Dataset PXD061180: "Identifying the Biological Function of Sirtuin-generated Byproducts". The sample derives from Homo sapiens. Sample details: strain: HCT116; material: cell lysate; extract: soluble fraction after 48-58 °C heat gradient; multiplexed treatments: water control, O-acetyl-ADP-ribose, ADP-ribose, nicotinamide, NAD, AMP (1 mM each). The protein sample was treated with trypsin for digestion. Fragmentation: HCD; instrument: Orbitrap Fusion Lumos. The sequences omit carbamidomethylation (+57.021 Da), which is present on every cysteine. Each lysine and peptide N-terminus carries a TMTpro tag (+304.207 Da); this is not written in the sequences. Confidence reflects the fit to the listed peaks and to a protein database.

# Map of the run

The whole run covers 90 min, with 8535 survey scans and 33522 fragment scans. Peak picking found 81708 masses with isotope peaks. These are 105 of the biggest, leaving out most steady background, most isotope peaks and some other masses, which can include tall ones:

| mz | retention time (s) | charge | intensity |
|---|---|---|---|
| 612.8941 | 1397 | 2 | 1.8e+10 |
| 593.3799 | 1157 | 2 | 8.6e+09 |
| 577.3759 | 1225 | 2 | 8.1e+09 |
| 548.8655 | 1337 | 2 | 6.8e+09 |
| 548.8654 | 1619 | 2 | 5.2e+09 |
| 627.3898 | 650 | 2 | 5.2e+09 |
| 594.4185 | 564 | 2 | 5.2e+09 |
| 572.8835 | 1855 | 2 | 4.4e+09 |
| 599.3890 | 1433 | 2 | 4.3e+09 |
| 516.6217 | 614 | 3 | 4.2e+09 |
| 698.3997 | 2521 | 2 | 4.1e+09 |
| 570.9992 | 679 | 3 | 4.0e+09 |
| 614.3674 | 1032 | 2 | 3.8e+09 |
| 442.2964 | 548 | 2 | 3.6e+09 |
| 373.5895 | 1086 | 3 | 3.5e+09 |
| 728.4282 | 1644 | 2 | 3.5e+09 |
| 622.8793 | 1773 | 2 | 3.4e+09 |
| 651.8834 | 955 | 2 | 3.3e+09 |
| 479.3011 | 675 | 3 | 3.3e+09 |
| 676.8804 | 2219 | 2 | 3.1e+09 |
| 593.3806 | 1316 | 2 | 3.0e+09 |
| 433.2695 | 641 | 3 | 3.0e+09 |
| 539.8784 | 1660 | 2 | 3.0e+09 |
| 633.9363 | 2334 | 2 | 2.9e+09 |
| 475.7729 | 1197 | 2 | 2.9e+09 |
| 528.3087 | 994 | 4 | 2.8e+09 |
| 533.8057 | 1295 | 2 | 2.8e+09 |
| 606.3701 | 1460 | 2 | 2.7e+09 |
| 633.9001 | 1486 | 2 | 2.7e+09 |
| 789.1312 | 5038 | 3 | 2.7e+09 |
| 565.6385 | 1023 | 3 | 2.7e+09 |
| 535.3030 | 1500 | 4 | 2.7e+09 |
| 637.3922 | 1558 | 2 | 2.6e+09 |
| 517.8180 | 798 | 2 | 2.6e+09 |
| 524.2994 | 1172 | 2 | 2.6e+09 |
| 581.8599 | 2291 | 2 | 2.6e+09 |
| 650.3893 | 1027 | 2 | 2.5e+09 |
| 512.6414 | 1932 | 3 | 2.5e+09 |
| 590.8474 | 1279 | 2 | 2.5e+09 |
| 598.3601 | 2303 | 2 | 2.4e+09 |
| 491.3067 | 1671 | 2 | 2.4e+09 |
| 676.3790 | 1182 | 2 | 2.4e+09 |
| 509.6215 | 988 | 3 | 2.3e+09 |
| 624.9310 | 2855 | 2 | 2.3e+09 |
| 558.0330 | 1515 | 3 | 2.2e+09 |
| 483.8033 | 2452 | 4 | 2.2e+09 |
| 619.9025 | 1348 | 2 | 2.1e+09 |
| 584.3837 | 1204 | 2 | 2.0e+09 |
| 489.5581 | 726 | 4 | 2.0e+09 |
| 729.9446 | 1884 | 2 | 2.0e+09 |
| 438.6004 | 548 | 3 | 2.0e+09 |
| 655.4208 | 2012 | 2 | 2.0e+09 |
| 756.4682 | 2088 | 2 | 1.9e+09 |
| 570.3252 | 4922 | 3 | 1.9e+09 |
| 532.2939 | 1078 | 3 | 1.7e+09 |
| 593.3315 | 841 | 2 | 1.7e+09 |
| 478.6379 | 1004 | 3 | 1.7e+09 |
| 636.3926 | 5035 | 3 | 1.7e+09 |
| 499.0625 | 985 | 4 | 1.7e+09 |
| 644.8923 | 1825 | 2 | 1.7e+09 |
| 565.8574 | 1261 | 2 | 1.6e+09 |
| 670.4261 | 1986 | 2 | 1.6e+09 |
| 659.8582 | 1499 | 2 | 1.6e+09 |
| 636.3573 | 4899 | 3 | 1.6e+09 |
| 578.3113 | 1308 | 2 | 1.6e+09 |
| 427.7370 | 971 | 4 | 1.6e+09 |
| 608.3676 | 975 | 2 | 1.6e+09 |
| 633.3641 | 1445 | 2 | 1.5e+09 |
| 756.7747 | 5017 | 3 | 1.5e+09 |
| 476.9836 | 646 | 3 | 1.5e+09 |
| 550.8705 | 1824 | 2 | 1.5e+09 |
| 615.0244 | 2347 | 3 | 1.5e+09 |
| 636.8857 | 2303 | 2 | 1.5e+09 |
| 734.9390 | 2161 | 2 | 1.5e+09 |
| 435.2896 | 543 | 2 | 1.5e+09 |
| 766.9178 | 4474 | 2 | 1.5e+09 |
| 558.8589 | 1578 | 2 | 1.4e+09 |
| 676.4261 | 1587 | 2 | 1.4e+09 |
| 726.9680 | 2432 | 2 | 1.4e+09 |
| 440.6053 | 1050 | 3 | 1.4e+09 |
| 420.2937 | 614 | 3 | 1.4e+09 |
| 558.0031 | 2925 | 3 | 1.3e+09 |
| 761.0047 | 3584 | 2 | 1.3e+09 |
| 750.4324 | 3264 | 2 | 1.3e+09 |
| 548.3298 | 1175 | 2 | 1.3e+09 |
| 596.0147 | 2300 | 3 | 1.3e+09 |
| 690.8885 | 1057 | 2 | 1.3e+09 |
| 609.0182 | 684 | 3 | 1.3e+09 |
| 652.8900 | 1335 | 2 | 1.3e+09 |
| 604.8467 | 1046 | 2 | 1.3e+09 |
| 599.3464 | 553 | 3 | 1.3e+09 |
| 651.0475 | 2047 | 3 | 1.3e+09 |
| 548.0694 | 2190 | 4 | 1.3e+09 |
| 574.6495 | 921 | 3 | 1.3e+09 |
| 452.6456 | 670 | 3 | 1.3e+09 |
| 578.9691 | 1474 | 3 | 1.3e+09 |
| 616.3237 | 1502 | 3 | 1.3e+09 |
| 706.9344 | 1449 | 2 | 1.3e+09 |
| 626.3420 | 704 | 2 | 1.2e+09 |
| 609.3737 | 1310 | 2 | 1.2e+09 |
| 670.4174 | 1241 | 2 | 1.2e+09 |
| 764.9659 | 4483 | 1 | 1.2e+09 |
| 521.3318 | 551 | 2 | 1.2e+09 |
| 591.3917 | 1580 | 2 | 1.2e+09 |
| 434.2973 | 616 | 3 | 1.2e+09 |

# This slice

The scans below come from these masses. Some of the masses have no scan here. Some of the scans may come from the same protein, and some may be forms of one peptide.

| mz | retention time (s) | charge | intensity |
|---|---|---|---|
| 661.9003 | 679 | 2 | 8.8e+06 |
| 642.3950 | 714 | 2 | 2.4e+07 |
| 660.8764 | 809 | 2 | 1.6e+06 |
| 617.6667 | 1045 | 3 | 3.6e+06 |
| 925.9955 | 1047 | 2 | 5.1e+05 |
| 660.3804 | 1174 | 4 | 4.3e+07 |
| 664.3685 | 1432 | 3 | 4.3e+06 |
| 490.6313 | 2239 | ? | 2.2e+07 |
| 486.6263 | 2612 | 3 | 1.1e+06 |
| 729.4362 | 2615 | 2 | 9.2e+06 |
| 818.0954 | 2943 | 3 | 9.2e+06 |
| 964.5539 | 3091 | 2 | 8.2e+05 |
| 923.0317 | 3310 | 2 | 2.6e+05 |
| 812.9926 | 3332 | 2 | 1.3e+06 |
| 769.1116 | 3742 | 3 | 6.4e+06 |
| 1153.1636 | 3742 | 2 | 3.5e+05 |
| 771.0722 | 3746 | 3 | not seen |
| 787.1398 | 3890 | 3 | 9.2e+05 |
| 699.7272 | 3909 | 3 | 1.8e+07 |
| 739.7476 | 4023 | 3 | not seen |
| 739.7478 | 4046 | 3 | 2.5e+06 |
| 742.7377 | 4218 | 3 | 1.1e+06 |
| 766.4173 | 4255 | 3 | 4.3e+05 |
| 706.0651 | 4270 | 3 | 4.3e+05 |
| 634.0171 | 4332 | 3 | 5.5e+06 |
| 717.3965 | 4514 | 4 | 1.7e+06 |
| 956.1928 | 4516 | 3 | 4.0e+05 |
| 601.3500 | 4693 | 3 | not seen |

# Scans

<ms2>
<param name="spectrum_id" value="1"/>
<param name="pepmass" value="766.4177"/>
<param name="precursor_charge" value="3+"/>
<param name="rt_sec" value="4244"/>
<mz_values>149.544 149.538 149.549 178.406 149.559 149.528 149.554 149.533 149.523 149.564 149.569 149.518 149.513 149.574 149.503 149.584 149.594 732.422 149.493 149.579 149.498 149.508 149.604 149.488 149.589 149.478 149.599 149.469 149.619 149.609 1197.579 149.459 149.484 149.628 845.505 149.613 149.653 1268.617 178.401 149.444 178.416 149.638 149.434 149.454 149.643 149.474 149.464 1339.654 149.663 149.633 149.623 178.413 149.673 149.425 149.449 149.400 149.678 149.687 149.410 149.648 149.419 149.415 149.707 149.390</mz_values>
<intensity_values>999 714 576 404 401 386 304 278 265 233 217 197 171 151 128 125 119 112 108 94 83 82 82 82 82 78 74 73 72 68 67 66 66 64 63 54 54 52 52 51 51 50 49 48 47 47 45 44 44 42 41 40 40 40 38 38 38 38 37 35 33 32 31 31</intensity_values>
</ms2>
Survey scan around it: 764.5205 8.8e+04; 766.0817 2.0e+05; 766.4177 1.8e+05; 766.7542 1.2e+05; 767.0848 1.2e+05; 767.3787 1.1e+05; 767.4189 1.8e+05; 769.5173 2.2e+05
What each peak is:
732.422,b(5)
845.505,b(6)
1197.579,y(10)
1268.617,y(11)
1339.654,y(12)
Peptide: ALAGDILAAGQDAHCQLLR
Chance of being right: 55%

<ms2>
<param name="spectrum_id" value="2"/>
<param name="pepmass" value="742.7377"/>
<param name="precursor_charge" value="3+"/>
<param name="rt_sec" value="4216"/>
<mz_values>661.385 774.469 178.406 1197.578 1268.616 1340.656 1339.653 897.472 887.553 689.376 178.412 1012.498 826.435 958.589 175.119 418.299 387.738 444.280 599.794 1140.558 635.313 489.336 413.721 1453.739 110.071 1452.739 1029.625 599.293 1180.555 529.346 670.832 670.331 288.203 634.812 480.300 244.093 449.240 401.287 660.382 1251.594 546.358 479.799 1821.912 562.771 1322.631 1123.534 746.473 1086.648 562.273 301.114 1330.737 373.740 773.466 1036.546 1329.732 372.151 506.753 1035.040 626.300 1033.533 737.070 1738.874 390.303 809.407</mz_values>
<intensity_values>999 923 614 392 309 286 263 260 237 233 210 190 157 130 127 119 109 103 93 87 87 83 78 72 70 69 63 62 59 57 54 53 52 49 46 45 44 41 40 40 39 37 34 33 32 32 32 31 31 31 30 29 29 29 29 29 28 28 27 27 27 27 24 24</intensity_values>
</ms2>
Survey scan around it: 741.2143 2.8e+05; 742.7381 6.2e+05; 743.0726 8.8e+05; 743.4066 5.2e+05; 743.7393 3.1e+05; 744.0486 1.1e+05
What each peak is:
110.071,H immonium
175.119,y(1)
244.093,int. QD
288.203,y(2)
301.114,int. GQD
372.151,int. AGQD
390.303,a(1)
401.287,y(3)
413.721,y(6)^2+
418.299,b(1)
449.240,y(7)^2+
489.336,b(2)
506.753,y(8)^2+
529.346,y(4)
546.358,b(3)
562.273,y(9)-NH3^2+
562.771,y(9)-NH3^2+ 13C
599.293,y(10)^2+
626.300,y(11)-NH3^2+
634.812,y(11)^2+
661.385,b(4)
670.331,y(12)^2+
670.832,y(12)^2+ 13C
689.376,y(5)
737.070,p-NH3^3+
746.473,a(5)
774.469,b(5)
809.407,y(6)-NH3
826.435,y(6)
887.553,b(6)
897.472,y(7)
958.589,b(7)
1012.498,y(8)
1029.625,b(8)
1086.648,b(9)
1123.534,y(9)-NH3
1140.558,y(9)
1180.555,y(10)-NH3
1197.578,y(10)
1251.594,y(11)-NH3
1268.616,y(11)
1322.631,y(12)-NH3
1329.732,b(11)
1330.737,b(11) 13C
1339.653,y(12)
1340.656,y(12) 13C
1452.739,y(13)
1453.739,y(13) 13C
Peptide: LAGDILAAGQDAHCQLLR
Chance of being right: 99%

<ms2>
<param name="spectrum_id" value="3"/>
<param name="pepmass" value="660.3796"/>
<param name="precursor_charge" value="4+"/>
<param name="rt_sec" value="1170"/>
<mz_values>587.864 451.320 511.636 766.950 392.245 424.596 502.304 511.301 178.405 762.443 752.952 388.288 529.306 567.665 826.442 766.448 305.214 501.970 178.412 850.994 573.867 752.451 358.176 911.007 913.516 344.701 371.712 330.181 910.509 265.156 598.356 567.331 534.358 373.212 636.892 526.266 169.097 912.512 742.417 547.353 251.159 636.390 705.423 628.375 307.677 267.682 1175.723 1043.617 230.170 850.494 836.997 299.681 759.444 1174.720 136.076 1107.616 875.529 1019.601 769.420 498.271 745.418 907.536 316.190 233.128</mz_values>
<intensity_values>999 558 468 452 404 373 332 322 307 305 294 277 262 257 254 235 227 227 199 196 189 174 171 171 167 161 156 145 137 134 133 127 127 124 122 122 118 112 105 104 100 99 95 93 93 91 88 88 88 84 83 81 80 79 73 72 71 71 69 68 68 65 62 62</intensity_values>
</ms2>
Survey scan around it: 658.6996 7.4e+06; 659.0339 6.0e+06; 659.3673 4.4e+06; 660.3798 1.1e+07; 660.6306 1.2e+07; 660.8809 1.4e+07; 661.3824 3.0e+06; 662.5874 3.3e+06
What each peak is:
136.076,Y immonium
169.097,int. PA
265.156,b(2)^2+
267.682,y(2)-CH4SO^2+
299.681,y(2)^2+
305.214,tag ion
358.176,int. PPY
371.712,b(4)^2+
392.245,b(1)
424.596,b(6)^3+
451.320,y(1)
511.301,b(8)^3+
511.636,b(8)^3+ 13C
526.266,int. PPYPA
529.306,b(2)
534.358,y(2)-CH4SO
547.353,int. NK
567.331,b(10)^3+
567.665,b(10)^3+ 13C
587.864,b(5)^2+
598.356,y(2)
628.375,b(3)
636.390,b(6)^2+
636.892,b(6)^2+ 13C
705.423,y(4)-CH4SO
742.417,b(4)
762.443,y(5)-CH4SO
766.448,b(8)^2+
769.420,y(4)
826.442,y(5)
850.494,b(10)^2+
875.529,y(6)-CH4SO
1043.617,y(8)-CH4SO
1107.616,y(8)
1174.720,b(5)
1175.723,b(5) 13C
Peptide: SHVNKPPYPALGGNM(ox)K
Chance of being right: 99%

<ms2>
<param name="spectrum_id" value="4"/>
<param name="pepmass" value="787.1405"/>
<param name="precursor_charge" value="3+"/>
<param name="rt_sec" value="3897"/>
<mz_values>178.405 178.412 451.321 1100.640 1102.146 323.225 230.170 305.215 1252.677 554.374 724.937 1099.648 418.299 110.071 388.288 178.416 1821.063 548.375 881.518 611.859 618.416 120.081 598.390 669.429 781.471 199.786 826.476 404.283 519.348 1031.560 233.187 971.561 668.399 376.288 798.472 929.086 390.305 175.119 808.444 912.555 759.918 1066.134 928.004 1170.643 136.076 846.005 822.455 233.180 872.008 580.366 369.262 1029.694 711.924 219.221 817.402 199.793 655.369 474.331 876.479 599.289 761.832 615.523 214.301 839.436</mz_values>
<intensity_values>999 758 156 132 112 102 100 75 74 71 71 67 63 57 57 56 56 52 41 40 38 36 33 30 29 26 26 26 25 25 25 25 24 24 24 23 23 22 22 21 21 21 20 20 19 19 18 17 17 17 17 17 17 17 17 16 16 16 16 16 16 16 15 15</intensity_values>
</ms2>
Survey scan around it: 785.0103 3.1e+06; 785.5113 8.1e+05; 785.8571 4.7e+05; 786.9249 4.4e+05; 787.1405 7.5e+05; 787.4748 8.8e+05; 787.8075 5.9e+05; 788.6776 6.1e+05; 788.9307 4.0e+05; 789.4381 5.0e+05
What each peak is:
120.081,F immonium
305.215,tag ion
390.305,a(1)
418.299,b(1)
451.321,y(1)
519.348,b(2)
554.374,b(5)^2+
598.390,y(2)
618.416,b(3)
669.429,y(3)
724.937,b(8)^2+
781.471,b(9)^2+
798.472,y(4)
846.005,b(10)^2+
881.518,b(11)^2+
971.561,y(12)^2+
1252.677,y(8)
Peptide: ITVGKPEDIEAFK
Chance of being right: 99%

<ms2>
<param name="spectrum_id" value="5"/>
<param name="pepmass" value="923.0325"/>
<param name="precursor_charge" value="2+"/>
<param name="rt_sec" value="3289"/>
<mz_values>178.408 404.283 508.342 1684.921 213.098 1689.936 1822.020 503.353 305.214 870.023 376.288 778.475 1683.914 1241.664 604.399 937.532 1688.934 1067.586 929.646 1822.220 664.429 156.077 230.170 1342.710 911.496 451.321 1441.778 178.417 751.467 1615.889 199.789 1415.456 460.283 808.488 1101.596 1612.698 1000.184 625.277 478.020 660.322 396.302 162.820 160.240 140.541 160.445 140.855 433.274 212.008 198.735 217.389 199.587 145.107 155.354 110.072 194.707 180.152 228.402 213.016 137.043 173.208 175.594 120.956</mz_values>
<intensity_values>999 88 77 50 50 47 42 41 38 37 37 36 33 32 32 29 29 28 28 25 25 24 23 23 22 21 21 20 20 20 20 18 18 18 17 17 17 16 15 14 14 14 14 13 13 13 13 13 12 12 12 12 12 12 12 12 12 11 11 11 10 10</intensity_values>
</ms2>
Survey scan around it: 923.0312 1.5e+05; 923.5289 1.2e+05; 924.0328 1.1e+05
What each peak is:
305.214,tag ion
376.288,a(1)
404.283,b(1)
451.321,y(1)
503.353,b(2)
508.342,y(2)
604.399,b(3)
664.429,y(4)
751.467,b(4)
778.475,y(5)
911.496,b(5)
1067.586,b(7)
1241.664,y(9)
1342.710,y(10)
1441.778,y(11)
Peptide: VVTFCGVNGVGK
Chance of being right: 99%

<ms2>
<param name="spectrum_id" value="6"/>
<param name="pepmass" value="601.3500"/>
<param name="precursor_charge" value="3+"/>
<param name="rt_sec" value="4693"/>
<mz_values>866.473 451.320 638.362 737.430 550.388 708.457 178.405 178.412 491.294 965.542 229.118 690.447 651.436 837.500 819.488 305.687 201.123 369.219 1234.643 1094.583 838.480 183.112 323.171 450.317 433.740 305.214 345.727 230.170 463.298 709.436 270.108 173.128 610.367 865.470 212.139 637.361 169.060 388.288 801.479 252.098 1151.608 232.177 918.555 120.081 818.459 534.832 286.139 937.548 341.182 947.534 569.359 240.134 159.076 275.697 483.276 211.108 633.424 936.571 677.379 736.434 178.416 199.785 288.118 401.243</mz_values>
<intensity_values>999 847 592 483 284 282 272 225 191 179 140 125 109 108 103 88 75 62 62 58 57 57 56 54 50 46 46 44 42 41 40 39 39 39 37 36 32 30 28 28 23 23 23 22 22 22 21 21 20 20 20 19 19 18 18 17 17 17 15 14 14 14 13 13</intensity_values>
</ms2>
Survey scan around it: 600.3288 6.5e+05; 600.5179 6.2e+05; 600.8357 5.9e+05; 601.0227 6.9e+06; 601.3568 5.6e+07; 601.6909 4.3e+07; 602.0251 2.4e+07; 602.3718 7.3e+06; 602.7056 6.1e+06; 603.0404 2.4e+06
What each peak is:
120.081,F immonium
159.076,int. GT
173.128,int. TV-CO
183.112,int. TV-H2O
201.123,int. TV
211.108,int. VE-H2O
229.118,int. VE
270.108,int. EGT-H2O
275.697,y(2)^2+
286.139,int. VEG
288.118,int. EGT
305.214,tag ion
345.727,y(4)-H2O^2+
451.320,y(1)
463.298,a(1)
491.294,b(1)
550.388,y(2)
610.367,a(2)
633.424,y(3)-H2O
638.362,b(2)
651.436,y(3)
690.447,y(4)-H2O
708.457,y(4)
709.436,a(3)
737.430,b(3)
819.488,y(5)-H2O
837.500,y(5)
838.480,a(4)
866.473,b(4)
918.555,y(6)-H2O
936.571,y(6)
937.548,a(5)
947.534,b(5)-H2O
965.542,b(5)
1094.583,b(6)
1151.608,b(7)
1234.643,b(8)-H2O
Peptide: WFVEVEGTVK
Chance of being right: 99%

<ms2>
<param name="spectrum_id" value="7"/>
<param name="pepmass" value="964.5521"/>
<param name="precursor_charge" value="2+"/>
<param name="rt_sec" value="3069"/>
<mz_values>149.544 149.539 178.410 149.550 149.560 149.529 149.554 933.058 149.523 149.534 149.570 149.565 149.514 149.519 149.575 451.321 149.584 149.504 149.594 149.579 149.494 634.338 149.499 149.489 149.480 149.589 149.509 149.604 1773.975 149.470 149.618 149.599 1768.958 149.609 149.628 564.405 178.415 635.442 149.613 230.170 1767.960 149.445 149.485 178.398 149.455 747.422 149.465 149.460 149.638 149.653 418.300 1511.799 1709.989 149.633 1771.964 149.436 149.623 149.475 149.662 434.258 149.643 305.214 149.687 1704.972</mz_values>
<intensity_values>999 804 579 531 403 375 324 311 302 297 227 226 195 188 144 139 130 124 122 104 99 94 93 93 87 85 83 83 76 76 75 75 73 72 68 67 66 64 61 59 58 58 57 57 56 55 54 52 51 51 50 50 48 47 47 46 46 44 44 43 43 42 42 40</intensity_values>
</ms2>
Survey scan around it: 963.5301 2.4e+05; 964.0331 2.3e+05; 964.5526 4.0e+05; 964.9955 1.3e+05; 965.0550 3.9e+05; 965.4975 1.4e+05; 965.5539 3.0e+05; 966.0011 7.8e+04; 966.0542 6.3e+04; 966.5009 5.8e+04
What each peak is:
305.214,tag ion
434.258,b(1)
451.321,y(1)
564.405,y(2)
634.338,b(3)
635.442,y(3)
747.422,b(4)
Peptide: EEAISNM(ox)VVALK
Chance of being right: 90%

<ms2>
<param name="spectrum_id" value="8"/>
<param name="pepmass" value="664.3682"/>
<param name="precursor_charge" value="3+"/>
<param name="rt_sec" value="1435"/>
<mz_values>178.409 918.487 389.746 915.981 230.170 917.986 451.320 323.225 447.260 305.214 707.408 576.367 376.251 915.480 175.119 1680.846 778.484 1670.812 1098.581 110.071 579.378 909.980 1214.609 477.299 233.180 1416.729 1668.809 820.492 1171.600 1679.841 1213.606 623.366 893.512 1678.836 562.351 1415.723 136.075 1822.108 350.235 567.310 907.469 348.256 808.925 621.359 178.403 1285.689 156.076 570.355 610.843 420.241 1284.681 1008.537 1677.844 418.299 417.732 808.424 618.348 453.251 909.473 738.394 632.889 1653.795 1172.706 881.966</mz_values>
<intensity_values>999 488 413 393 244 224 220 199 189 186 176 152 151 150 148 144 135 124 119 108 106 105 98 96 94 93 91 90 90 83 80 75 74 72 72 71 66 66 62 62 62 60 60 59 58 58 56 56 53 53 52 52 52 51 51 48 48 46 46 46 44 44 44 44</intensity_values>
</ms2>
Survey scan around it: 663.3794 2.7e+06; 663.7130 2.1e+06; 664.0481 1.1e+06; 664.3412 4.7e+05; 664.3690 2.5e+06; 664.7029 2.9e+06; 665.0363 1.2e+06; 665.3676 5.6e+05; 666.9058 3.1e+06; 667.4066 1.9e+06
What each peak is:
136.075,Y immonium
175.119,y(1)
305.214,tag ion
348.256,a(1)
376.251,b(1)
389.746,y(4)^2+
447.260,y(5)^2+
477.299,b(2)
576.367,b(3)
707.408,b(4)
778.484,y(4)
808.424,y(11)^2+
808.925,y(11)^2+ 13C
820.492,b(5)
893.512,y(5)
1008.537,y(6)
1098.581,b(7)
1171.600,y(7)
1213.606,b(8)
1214.609,b(8) 13C
1284.681,y(8)
1285.689,y(8) 13C
1415.723,y(9)
1416.729,y(9) 13C
Peptide: ATVMLYDDGNKR
Chance of being right: 99%

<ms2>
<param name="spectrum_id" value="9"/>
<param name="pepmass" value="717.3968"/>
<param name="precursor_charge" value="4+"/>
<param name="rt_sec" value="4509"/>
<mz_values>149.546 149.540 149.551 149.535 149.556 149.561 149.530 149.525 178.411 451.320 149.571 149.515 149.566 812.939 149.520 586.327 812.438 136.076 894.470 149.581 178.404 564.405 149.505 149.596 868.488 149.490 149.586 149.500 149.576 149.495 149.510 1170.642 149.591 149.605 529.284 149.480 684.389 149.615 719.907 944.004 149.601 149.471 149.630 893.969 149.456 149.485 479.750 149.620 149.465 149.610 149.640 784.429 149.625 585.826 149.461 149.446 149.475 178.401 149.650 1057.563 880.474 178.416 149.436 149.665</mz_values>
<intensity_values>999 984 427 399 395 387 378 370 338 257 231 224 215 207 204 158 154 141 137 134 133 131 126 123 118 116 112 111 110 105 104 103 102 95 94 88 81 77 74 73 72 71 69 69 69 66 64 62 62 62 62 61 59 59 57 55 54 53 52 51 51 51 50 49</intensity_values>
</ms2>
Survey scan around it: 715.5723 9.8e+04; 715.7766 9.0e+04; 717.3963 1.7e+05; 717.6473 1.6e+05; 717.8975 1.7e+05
What each peak is:
136.076,Y immonium
451.320,y(1)
479.750,b(7)^2+
529.284,b(8)^2+
564.405,y(2)
585.826,b(9)^2+
812.438,b(14)^2+
812.939,b(14)^2+ 13C
868.488,y(5)
893.969,b(15)^2+
894.470,b(15)^2+ 13C
1057.563,b(8)
1170.642,b(9)
Peptide: SGDGVTHVIPVAEGYVIGSCIK
Chance of being right: 90%

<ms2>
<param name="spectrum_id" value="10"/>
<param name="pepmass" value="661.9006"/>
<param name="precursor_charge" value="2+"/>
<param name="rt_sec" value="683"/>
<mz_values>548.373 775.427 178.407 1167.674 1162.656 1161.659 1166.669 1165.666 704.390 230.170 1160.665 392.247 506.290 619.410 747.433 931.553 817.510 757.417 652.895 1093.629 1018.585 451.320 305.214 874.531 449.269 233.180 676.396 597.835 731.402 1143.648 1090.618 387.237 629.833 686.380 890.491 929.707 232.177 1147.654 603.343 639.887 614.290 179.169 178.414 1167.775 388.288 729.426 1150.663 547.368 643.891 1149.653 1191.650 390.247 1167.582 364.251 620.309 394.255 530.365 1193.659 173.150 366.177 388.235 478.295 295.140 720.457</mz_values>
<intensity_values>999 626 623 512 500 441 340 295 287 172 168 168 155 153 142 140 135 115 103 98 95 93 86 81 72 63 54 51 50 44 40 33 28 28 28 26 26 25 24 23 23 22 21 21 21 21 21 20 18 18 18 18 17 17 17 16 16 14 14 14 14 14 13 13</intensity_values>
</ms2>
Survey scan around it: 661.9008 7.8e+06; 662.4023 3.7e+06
What each peak is:
305.214,tag ion
364.251,a(1)
392.247,b(1)
449.269,b(2)
451.320,y(1)
478.295,a(3)
506.290,b(3)
530.365,y(2)-H2O
548.373,y(2)
603.343,b(4)
619.410,y(3)
652.895,p-H2O^2+
676.396,a(5)
686.380,b(5)-H2O
704.390,b(5)
720.457,y(4)
747.433,a(6)
757.417,b(6)-H2O
775.427,b(6)
817.510,y(5)
874.531,y(6)
931.553,y(7)
Peptide: SGGPTAPK
Chance of being right: 99%

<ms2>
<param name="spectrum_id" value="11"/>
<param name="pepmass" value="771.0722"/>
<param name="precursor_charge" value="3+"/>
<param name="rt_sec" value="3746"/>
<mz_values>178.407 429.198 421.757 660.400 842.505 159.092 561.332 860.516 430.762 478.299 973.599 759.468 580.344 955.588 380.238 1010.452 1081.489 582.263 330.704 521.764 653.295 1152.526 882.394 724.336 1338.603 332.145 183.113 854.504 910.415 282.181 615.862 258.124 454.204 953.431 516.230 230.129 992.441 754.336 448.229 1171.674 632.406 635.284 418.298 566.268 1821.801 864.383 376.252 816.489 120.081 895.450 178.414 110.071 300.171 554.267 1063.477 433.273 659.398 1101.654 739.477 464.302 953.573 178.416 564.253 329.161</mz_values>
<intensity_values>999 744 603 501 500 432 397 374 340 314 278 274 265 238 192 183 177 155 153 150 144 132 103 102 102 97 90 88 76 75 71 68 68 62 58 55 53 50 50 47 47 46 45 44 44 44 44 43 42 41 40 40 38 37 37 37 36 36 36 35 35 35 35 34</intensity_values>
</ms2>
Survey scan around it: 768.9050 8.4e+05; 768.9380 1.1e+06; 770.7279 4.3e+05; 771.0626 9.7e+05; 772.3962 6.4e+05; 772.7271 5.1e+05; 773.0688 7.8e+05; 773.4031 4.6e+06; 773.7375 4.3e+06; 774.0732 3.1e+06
What each peak is:
110.071,H immonium
159.092,W immonium
230.129,int. WA-CO
258.124,int. WA
300.171,int. IW
329.161,int. WAA
332.145,y(3)
376.252,b(1)
429.198,y(4)
433.273,b(2)
516.230,y(5)
561.332,b(3)
632.406,a(4)
635.284,y(6)-H2O
653.295,y(6)
660.400,b(4)
754.336,y(7)
759.468,b(5)
842.505,b(6)-H2O
860.516,b(6)
864.383,y(9)-H2O
882.394,y(9)
953.431,y(10)
955.588,b(7)-H2O
973.599,b(7)
992.441,y(11)-H2O
1010.452,y(11)
1063.477,y(12)-H2O
1081.489,y(12)
1152.526,y(13)
1338.603,y(14)
Peptide: AGQVVTIWAAGAGATHSPPTD
Chance of being right: 99%

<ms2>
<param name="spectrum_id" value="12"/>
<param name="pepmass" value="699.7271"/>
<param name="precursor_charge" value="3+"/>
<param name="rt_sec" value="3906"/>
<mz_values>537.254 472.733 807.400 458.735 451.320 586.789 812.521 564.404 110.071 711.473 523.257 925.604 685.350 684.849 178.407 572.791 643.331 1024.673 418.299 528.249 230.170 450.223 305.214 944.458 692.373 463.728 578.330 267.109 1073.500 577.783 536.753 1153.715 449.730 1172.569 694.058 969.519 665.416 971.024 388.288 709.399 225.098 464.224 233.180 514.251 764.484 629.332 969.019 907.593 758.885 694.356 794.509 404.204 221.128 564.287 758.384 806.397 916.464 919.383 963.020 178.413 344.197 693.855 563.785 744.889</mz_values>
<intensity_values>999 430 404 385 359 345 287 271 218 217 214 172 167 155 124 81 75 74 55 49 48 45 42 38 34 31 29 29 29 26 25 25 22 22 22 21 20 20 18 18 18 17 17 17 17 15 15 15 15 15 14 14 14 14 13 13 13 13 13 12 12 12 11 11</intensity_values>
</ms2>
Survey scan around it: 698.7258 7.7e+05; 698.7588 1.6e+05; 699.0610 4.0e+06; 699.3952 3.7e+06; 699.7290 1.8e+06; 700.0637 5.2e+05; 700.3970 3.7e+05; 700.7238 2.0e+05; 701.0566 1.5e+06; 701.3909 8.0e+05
What each peak is:
110.071,H immonium
267.109,int. HE
305.214,tag ion
418.299,b(1)
451.320,y(1)
463.728,b(5)-H2O^2+
464.224,b(5)-NH3^2+
472.733,b(5)^2+
528.249,b(6)-H2O^2+
537.254,b(6)^2+
564.404,y(2)
577.783,b(7)-H2O^2+
578.330,b(2)
586.789,b(7)^2+
643.331,b(8)^2+
684.849,b(9)-H2O^2+
685.350,b(9)-H2O^2+ 13C
692.373,b(3)
693.855,b(9)^2+
694.058,p-NH3^3+
694.356,b(9)^2+ 13C
711.473,y(3)
758.384,b(10)-H2O^2+
758.885,b(10)-H2O^2+ 13C
794.509,y(4)-H2O
807.400,b(4)
812.521,y(4)
907.593,y(5)-H2O
916.464,a(5)
925.604,y(5)
944.458,b(5)
1024.673,y(6)
1073.500,b(6)
1153.715,y(7)
1172.569,b(7)
Peptide: LCNDHEVLTFIK
Chance of being right: 99%

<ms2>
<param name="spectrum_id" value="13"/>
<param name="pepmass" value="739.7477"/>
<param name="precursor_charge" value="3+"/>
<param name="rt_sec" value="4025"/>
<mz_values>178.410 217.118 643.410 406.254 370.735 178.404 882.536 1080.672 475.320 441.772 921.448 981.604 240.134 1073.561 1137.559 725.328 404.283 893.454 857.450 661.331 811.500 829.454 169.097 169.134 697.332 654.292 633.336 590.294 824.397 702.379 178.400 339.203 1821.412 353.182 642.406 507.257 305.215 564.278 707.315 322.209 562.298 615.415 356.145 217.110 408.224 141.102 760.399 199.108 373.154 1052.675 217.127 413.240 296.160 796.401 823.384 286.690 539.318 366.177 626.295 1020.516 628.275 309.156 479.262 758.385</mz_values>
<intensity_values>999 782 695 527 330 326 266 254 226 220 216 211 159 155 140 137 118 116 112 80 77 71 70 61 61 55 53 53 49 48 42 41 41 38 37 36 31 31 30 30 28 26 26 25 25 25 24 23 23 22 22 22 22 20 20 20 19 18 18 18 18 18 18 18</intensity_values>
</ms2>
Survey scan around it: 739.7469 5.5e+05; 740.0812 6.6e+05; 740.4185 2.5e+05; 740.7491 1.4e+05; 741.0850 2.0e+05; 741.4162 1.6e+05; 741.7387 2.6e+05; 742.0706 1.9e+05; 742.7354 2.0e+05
What each peak is:
199.108,y(2)-H2O
217.118,y(2)
240.134,int. APA
296.160,int. PPT
305.215,tag ion
339.203,int. PAAV
353.182,int. PPTG
373.154,int. PGM(ox)A
404.283,b(1)
408.224,int. PAPAA
413.240,y(4)
475.320,b(2)
507.257,int. PPTGPG
615.415,a(4)
643.410,b(4)
811.500,b(6)
824.397,y(9)-H2O
882.536,b(7)
981.604,b(8)
1052.675,a(9)
1073.561,y(12)-CH4SO
1080.672,b(9)
1137.559,y(12)
Peptide: VAPAPAAVVPPTGPGM(ox)APVPT
Chance of being right: 75%
Also possible: VAPAPAAVVPPTGP(ox)GMAPVPT, 15%
The site of the modification is ambiguous.

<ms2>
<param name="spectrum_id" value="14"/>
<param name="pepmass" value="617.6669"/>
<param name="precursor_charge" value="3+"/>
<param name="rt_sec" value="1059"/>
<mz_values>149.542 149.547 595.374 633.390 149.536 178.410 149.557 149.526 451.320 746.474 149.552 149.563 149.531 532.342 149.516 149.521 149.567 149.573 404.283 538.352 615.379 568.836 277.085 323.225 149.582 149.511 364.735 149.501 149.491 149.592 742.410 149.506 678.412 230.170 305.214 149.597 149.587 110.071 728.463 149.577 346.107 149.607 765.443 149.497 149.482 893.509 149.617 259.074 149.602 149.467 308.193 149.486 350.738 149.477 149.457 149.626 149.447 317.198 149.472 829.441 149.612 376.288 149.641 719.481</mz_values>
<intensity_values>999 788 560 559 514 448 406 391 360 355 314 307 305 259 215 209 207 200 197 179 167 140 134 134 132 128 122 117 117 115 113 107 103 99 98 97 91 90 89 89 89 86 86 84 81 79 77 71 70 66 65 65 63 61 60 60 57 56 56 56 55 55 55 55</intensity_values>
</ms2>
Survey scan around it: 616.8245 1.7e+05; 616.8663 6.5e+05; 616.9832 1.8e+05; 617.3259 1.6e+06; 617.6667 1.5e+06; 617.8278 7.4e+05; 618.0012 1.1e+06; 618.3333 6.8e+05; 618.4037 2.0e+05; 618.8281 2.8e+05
What each peak is:
305.214,tag ion
376.288,a(1)
404.283,b(1)
451.320,y(1)
532.342,b(2)
538.352,y(2)
595.374,y(3)
615.379,b(3)-H2O
633.390,b(3)
678.412,y(4)-CH4SO
728.463,b(4)-H2O
742.410,y(4)
746.474,b(4)
765.443,y(5)-CH4SO
829.441,y(5)
893.509,b(5)
Peptide: VQTIM(ox)ESM(ox)GSK
Chance of being right: 99%

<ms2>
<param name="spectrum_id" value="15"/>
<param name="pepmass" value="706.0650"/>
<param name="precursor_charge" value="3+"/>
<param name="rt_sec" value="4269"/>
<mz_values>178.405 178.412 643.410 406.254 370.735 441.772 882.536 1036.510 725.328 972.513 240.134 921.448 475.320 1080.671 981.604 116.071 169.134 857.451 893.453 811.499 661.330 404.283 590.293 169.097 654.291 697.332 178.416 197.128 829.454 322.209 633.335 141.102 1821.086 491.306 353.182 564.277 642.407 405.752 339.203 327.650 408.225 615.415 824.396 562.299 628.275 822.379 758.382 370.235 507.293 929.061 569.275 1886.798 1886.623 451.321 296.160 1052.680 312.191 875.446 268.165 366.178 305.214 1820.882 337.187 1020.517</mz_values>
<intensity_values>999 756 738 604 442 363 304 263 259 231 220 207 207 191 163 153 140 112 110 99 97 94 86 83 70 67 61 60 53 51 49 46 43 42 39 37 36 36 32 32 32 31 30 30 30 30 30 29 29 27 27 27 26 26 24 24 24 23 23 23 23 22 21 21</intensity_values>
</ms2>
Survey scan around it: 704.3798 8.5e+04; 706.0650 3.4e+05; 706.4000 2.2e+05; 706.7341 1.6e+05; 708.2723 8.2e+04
What each peak is:
116.071,y(1)
197.128,y(2)-H2O
240.134,int. APA
268.165,int. APV
296.160,int. PPT
305.214,tag ion
312.191,y(3)
337.187,int. APAP
339.203,int. PAAV
353.182,int. PPTG
404.283,b(1)
408.225,int. PAPAA
475.320,b(2)
507.293,int. PAPAAV
569.275,int. PGM(ox)APV
615.415,a(4)
643.410,b(4)
811.499,b(6)
824.396,y(9)-H2O
882.536,b(7)
921.448,y(10)-H2O
972.513,y(11)-CH4SO
981.604,b(8)
1036.510,y(11)
1052.680,a(9)
1080.671,b(9)
Peptide: VAPAPAAVVPPTGPGM(ox)APVP
Chance of being right: 85%
Also possible: VAPAPAAVVPPTGP(ox)GMAPVP, 5%
The site of the modification is ambiguous.

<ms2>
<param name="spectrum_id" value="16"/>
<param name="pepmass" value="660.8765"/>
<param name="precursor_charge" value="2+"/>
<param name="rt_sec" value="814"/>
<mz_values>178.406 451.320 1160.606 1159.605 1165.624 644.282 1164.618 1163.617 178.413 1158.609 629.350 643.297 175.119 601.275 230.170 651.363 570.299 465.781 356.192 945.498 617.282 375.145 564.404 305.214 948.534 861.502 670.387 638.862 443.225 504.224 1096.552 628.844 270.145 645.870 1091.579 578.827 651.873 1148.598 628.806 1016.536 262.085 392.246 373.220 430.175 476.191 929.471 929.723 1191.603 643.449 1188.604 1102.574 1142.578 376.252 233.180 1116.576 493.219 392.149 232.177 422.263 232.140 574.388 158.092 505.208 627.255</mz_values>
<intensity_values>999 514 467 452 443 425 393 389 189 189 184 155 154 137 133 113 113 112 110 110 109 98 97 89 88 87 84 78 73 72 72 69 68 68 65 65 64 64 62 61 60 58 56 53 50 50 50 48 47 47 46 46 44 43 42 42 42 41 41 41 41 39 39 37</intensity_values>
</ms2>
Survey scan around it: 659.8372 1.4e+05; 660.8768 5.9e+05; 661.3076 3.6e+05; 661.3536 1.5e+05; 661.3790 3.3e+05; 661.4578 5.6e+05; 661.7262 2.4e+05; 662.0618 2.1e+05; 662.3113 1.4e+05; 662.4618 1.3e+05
What each peak is:
158.092,y(1)-NH3
175.119,y(1)
305.214,tag ion
356.192,y(3)-NH3
373.220,y(3)
376.252,b(1)
443.225,y(4)-NH3
651.363,b(4)
651.873,p-H2O^2+
670.387,y(6)
861.502,b(6)
945.498,y(9)
948.534,b(7)
Peptide: ASSTPLSPTR
Chance of being right: 65%

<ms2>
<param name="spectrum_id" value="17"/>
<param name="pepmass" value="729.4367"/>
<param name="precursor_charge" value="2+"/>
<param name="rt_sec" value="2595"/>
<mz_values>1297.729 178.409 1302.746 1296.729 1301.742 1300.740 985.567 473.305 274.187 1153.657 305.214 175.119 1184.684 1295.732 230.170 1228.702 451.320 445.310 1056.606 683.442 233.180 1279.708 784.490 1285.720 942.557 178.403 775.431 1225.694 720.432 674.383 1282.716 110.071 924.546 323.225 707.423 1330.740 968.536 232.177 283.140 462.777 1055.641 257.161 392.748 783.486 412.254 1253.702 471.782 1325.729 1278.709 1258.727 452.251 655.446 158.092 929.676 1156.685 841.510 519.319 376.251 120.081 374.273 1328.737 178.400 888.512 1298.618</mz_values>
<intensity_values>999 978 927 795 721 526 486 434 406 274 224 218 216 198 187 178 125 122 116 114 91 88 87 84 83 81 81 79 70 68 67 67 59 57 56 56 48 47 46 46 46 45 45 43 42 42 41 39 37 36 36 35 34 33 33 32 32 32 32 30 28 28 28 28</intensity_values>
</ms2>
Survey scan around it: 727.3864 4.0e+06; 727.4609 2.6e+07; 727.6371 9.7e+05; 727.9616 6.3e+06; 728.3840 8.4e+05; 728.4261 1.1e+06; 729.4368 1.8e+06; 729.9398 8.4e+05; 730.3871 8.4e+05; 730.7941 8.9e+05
What each peak is:
158.092,y(1)-NH3
175.119,y(1)
257.161,y(2)-NH3
274.187,y(2)
305.214,tag ion
374.273,a(1)
445.310,a(2)
473.305,b(2)
655.446,a(4)
674.383,y(6)
683.442,b(4)
720.432,p-H2O^2+
775.431,y(7)
784.490,b(5)
841.510,b(6)
888.512,y(8)
924.546,b(7)-H2O
942.557,b(7)
968.536,y(9)-NH3
985.567,y(9)
1055.641,b(8)
1056.606,y(10)
1156.685,a(9)
1184.684,b(9)
Peptide: PAPLTGTLEVR
Chance of being right: 99%

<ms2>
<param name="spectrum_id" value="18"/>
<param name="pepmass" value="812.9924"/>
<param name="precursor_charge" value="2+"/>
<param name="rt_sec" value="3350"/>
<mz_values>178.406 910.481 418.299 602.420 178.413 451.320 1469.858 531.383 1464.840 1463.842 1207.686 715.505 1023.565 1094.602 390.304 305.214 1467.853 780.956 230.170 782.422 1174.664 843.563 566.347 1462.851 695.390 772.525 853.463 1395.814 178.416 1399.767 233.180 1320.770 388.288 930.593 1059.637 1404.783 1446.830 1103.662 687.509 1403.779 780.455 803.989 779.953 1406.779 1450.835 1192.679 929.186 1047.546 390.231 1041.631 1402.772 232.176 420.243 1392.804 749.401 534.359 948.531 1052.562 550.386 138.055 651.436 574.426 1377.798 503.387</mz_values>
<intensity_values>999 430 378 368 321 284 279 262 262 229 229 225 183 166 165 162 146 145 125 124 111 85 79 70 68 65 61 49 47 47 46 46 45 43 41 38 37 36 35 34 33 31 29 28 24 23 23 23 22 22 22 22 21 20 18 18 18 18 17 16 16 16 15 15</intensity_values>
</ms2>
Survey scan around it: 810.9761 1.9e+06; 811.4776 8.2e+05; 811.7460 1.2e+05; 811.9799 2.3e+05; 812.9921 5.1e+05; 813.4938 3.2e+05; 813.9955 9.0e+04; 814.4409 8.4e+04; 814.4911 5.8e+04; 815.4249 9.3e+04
What each peak is:
305.214,tag ion
390.304,a(1)
418.299,b(1)
451.320,y(1)
503.387,a(2)
531.383,b(2)
566.347,y(2)
574.426,a(3)
602.420,b(3)
687.509,a(4)
695.390,y(3)
715.505,b(4)
772.525,b(5)
782.422,y(4)
803.989,p-H2O^2+
843.563,b(6)
853.463,y(5)
910.481,y(6)
930.593,b(7)
1023.565,y(7)
1041.631,b(8)-H2O
1059.637,b(8)
1094.602,y(8)
1174.664,b(9)
1207.686,y(9)
Peptide: ILAIGASEDK
Chance of being right: 99%

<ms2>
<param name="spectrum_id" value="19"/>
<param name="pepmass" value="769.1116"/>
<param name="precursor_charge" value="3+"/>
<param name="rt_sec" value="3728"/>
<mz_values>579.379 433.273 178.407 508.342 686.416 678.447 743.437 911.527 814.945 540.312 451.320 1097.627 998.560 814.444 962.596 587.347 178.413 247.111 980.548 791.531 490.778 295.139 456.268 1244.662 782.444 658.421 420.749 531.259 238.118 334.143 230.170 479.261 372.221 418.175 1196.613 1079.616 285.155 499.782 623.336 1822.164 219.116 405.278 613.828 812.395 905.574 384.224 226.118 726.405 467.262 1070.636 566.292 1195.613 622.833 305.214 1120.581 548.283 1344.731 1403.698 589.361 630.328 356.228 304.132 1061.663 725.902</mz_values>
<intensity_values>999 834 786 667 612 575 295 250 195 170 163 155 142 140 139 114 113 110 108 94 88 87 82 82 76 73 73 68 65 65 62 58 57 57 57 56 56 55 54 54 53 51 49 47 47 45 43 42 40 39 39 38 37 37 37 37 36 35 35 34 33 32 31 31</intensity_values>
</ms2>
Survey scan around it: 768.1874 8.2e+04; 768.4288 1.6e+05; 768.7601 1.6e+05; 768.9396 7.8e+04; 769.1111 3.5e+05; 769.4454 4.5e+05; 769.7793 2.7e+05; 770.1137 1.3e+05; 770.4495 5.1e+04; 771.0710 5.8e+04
What each peak is:
219.116,int. VM(ox)-CO
226.118,int. GPA
247.111,int. VM(ox)
285.155,int. GNL
304.132,int. M(ox)VG
305.214,tag ion
334.143,int. SVM(ox)
384.224,int. VGNL
405.278,a(1)
418.175,int. M(ox)VGN
433.273,b(1)
451.320,y(1)
479.261,int. PGVGPA
508.342,y(2)
579.379,y(3)
587.347,b(3)
658.421,a(4)
678.447,y(4)
686.416,b(4)
726.405,b(5)-NH3
743.437,b(5)
791.531,y(5)
905.574,y(6)
911.527,b(7)
962.596,y(7)
980.548,b(8)-H2O
998.560,b(8)
1061.663,y(8)
1079.616,b(9)-H2O
1097.627,b(9)
1244.662,b(10)
Peptide: QPGVGPASVM(ox)VGNLVAGK
Chance of being right: 99%

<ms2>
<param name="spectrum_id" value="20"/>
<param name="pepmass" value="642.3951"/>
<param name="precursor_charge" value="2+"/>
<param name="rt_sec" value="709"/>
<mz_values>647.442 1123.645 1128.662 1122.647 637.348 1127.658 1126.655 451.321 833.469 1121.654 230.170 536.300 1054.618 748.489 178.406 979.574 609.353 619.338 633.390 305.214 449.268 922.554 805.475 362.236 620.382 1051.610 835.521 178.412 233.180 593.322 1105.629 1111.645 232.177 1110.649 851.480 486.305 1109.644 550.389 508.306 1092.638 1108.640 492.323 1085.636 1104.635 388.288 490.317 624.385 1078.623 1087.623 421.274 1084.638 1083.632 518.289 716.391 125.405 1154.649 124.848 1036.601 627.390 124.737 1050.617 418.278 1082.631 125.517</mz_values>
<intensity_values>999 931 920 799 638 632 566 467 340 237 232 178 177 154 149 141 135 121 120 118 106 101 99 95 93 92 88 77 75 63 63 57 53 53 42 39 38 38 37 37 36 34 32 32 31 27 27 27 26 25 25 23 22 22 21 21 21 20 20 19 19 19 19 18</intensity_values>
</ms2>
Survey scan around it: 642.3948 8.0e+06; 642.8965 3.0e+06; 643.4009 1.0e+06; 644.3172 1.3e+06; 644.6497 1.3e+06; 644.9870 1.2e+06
What each peak is:
305.214,tag ion
362.236,b(1)
421.274,a(2)
449.268,b(2)
451.321,y(1)
508.306,a(3)
518.289,b(3)-H2O
536.300,b(3)
550.389,y(2)
609.353,a(4)
619.338,b(4)-H2O
633.390,p-H2O^2+
637.348,b(4)
647.442,y(3)
716.391,b(5)-H2O
748.489,y(4)
805.475,a(6)
833.469,b(6)
835.521,y(5)
922.554,y(6)
Peptide: GSSTPVK
Chance of being right: 99%

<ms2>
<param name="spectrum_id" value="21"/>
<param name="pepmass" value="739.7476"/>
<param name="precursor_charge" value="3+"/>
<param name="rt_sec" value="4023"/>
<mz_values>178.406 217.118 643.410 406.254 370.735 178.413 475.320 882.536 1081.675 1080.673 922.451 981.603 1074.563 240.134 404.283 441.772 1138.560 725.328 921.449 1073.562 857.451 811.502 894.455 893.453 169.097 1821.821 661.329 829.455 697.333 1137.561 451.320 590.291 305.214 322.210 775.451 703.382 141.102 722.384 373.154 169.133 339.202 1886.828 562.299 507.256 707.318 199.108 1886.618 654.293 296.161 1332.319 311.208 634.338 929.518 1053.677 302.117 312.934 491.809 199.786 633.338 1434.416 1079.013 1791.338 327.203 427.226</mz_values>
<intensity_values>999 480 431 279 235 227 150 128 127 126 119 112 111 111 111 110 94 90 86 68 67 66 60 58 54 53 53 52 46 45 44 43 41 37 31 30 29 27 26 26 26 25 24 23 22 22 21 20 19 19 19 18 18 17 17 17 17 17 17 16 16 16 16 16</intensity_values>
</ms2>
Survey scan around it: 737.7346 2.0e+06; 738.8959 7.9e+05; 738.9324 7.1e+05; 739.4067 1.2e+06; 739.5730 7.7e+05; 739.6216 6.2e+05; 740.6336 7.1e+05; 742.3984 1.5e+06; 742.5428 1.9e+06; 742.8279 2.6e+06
Compared with scan 15, the neutral mass is about 101.05 Da heavier. Recurring here: that scan's b(1), b(2), b(4), b(6), b(7), b(8) and b(9). Shifted by that mass: scan 15's y(1) to 217.118 (y(2) here), y(11) to 1137.561 (y(12) here).
What each peak is:
199.108,y(2)-H2O
217.118,y(2)
240.134,int. APA
296.161,int. PPT
302.117,int. PGM(ox)
305.214,tag ion
339.202,int. PAAV
373.154,int. PGM(ox)A
404.283,b(1)
475.320,b(2)
507.256,int. PPTGPG
643.410,b(4)
811.502,b(6)
882.536,b(7)
981.603,b(8)
1073.562,y(12)-CH4SO
1080.673,b(9)
1081.675,b(9) 13C
1137.561,y(12)
Peptide: VAPAPAAVVPPTGPGM(ox)APVPT
Chance of being right: 70%
Also possible: VAPAPAAVVPPTGP(ox)GMAPVPT, 15%
The site of the modification is ambiguous.

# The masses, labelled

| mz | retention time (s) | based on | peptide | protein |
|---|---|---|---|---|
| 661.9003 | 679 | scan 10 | SGGPTAPK | VASP |
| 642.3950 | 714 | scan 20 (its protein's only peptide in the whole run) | GSSTPVK | DCTN6 (rests on one peptide) |
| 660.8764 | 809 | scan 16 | ASSTPLSPTR (uncertain) | LMNA, if the peptide is right |
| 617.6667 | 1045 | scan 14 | VQTIM(ox)ESM(ox)GSK | PAAT |
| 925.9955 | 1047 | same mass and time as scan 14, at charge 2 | VQTIM(ox)ESM(ox)GSK | PAAT |
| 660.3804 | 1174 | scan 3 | SHVNKPPYPALGGNM(ox)K | PLS1 |
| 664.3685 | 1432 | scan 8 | ATVMLYDDGNKR | VASP |
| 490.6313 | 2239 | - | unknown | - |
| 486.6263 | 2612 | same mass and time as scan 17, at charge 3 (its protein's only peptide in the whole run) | PAPLTGTLEVR | PKN1 (rests on one peptide) |
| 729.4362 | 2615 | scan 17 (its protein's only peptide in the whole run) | PAPLTGTLEVR | PKN1 (rests on one peptide) |
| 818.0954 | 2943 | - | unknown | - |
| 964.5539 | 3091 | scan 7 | EEAISNM(ox)VVALK | ACACA (or a close relative) |
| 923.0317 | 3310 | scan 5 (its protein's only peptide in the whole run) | VVTFCGVNGVGK | SRPRA (rests on one peptide) |
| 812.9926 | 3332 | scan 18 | ILAIGASEDK | DLAT |
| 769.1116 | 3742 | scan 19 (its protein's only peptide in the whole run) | QPGVGPASVM(ox)VGNLVAGK | DIP2B (rests on one peptide) |
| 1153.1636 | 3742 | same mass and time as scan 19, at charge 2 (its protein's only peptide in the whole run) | QPGVGPASVM(ox)VGNLVAGK | DIP2B (rests on one peptide) |
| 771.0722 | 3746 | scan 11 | AGQVVTIWAAGAGATHSPPTD | LMNA |
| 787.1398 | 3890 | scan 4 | ITVGKPEDIEAFK | DLAT |
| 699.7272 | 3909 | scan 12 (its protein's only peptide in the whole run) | LCNDHEVLTFIK | HNRNPLL (rests on one peptide) |
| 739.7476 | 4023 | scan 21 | VAPAPAAVVPPTGPGM(ox)APVPT (site uncertain) | DLAT |
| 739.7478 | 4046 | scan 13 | VAPAPAAVVPPTGPGM(ox)APVPT (site uncertain) | DLAT |
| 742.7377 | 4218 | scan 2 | LAGDILAAGQDAHCQLLR | PREB |
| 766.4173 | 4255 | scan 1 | ALAGDILAAGQDAHCQLLR (uncertain) | PREB, if the peptide is right |
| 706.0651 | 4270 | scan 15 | VAPAPAAVVPPTGPGM(ox)APVP (site uncertain) | DLAT |
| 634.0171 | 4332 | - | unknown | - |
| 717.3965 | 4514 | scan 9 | SGDGVTHVIPVAEGYVIGSCIK | ACTR3 (or a close relative) |
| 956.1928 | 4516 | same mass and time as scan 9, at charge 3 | SGDGVTHVIPVAEGYVIGSCIK | ACTR3 (or a close relative) |
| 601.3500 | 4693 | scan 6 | WFVEVEGTVK | ACACA |

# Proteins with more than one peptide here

- Scans 4, 13, 15, 18 and 21: 4 peptides of Dihydrolipoyllysine-residue acetyltransferase component of pyruvate dehydrogenase complex, mitochondrial (DLAT, P10515). These scans cover residues 165-177, 397-417 and 587-596 of its 647 residues.
- Scans 6 and 7: 2 peptides of Acetyl-CoA carboxylase 1 (ACACA, Q13085). These scans cover residues 568-579 and 2251-2260 of its 2346 residues. 1 of the peptides could also come from a close relative.
- Scans 8 and 10: 2 peptides of Vasodilator-stimulated phosphoprotein (VASP, P50552). These scans cover residues 11-22 and 245-252 of its 380 residues.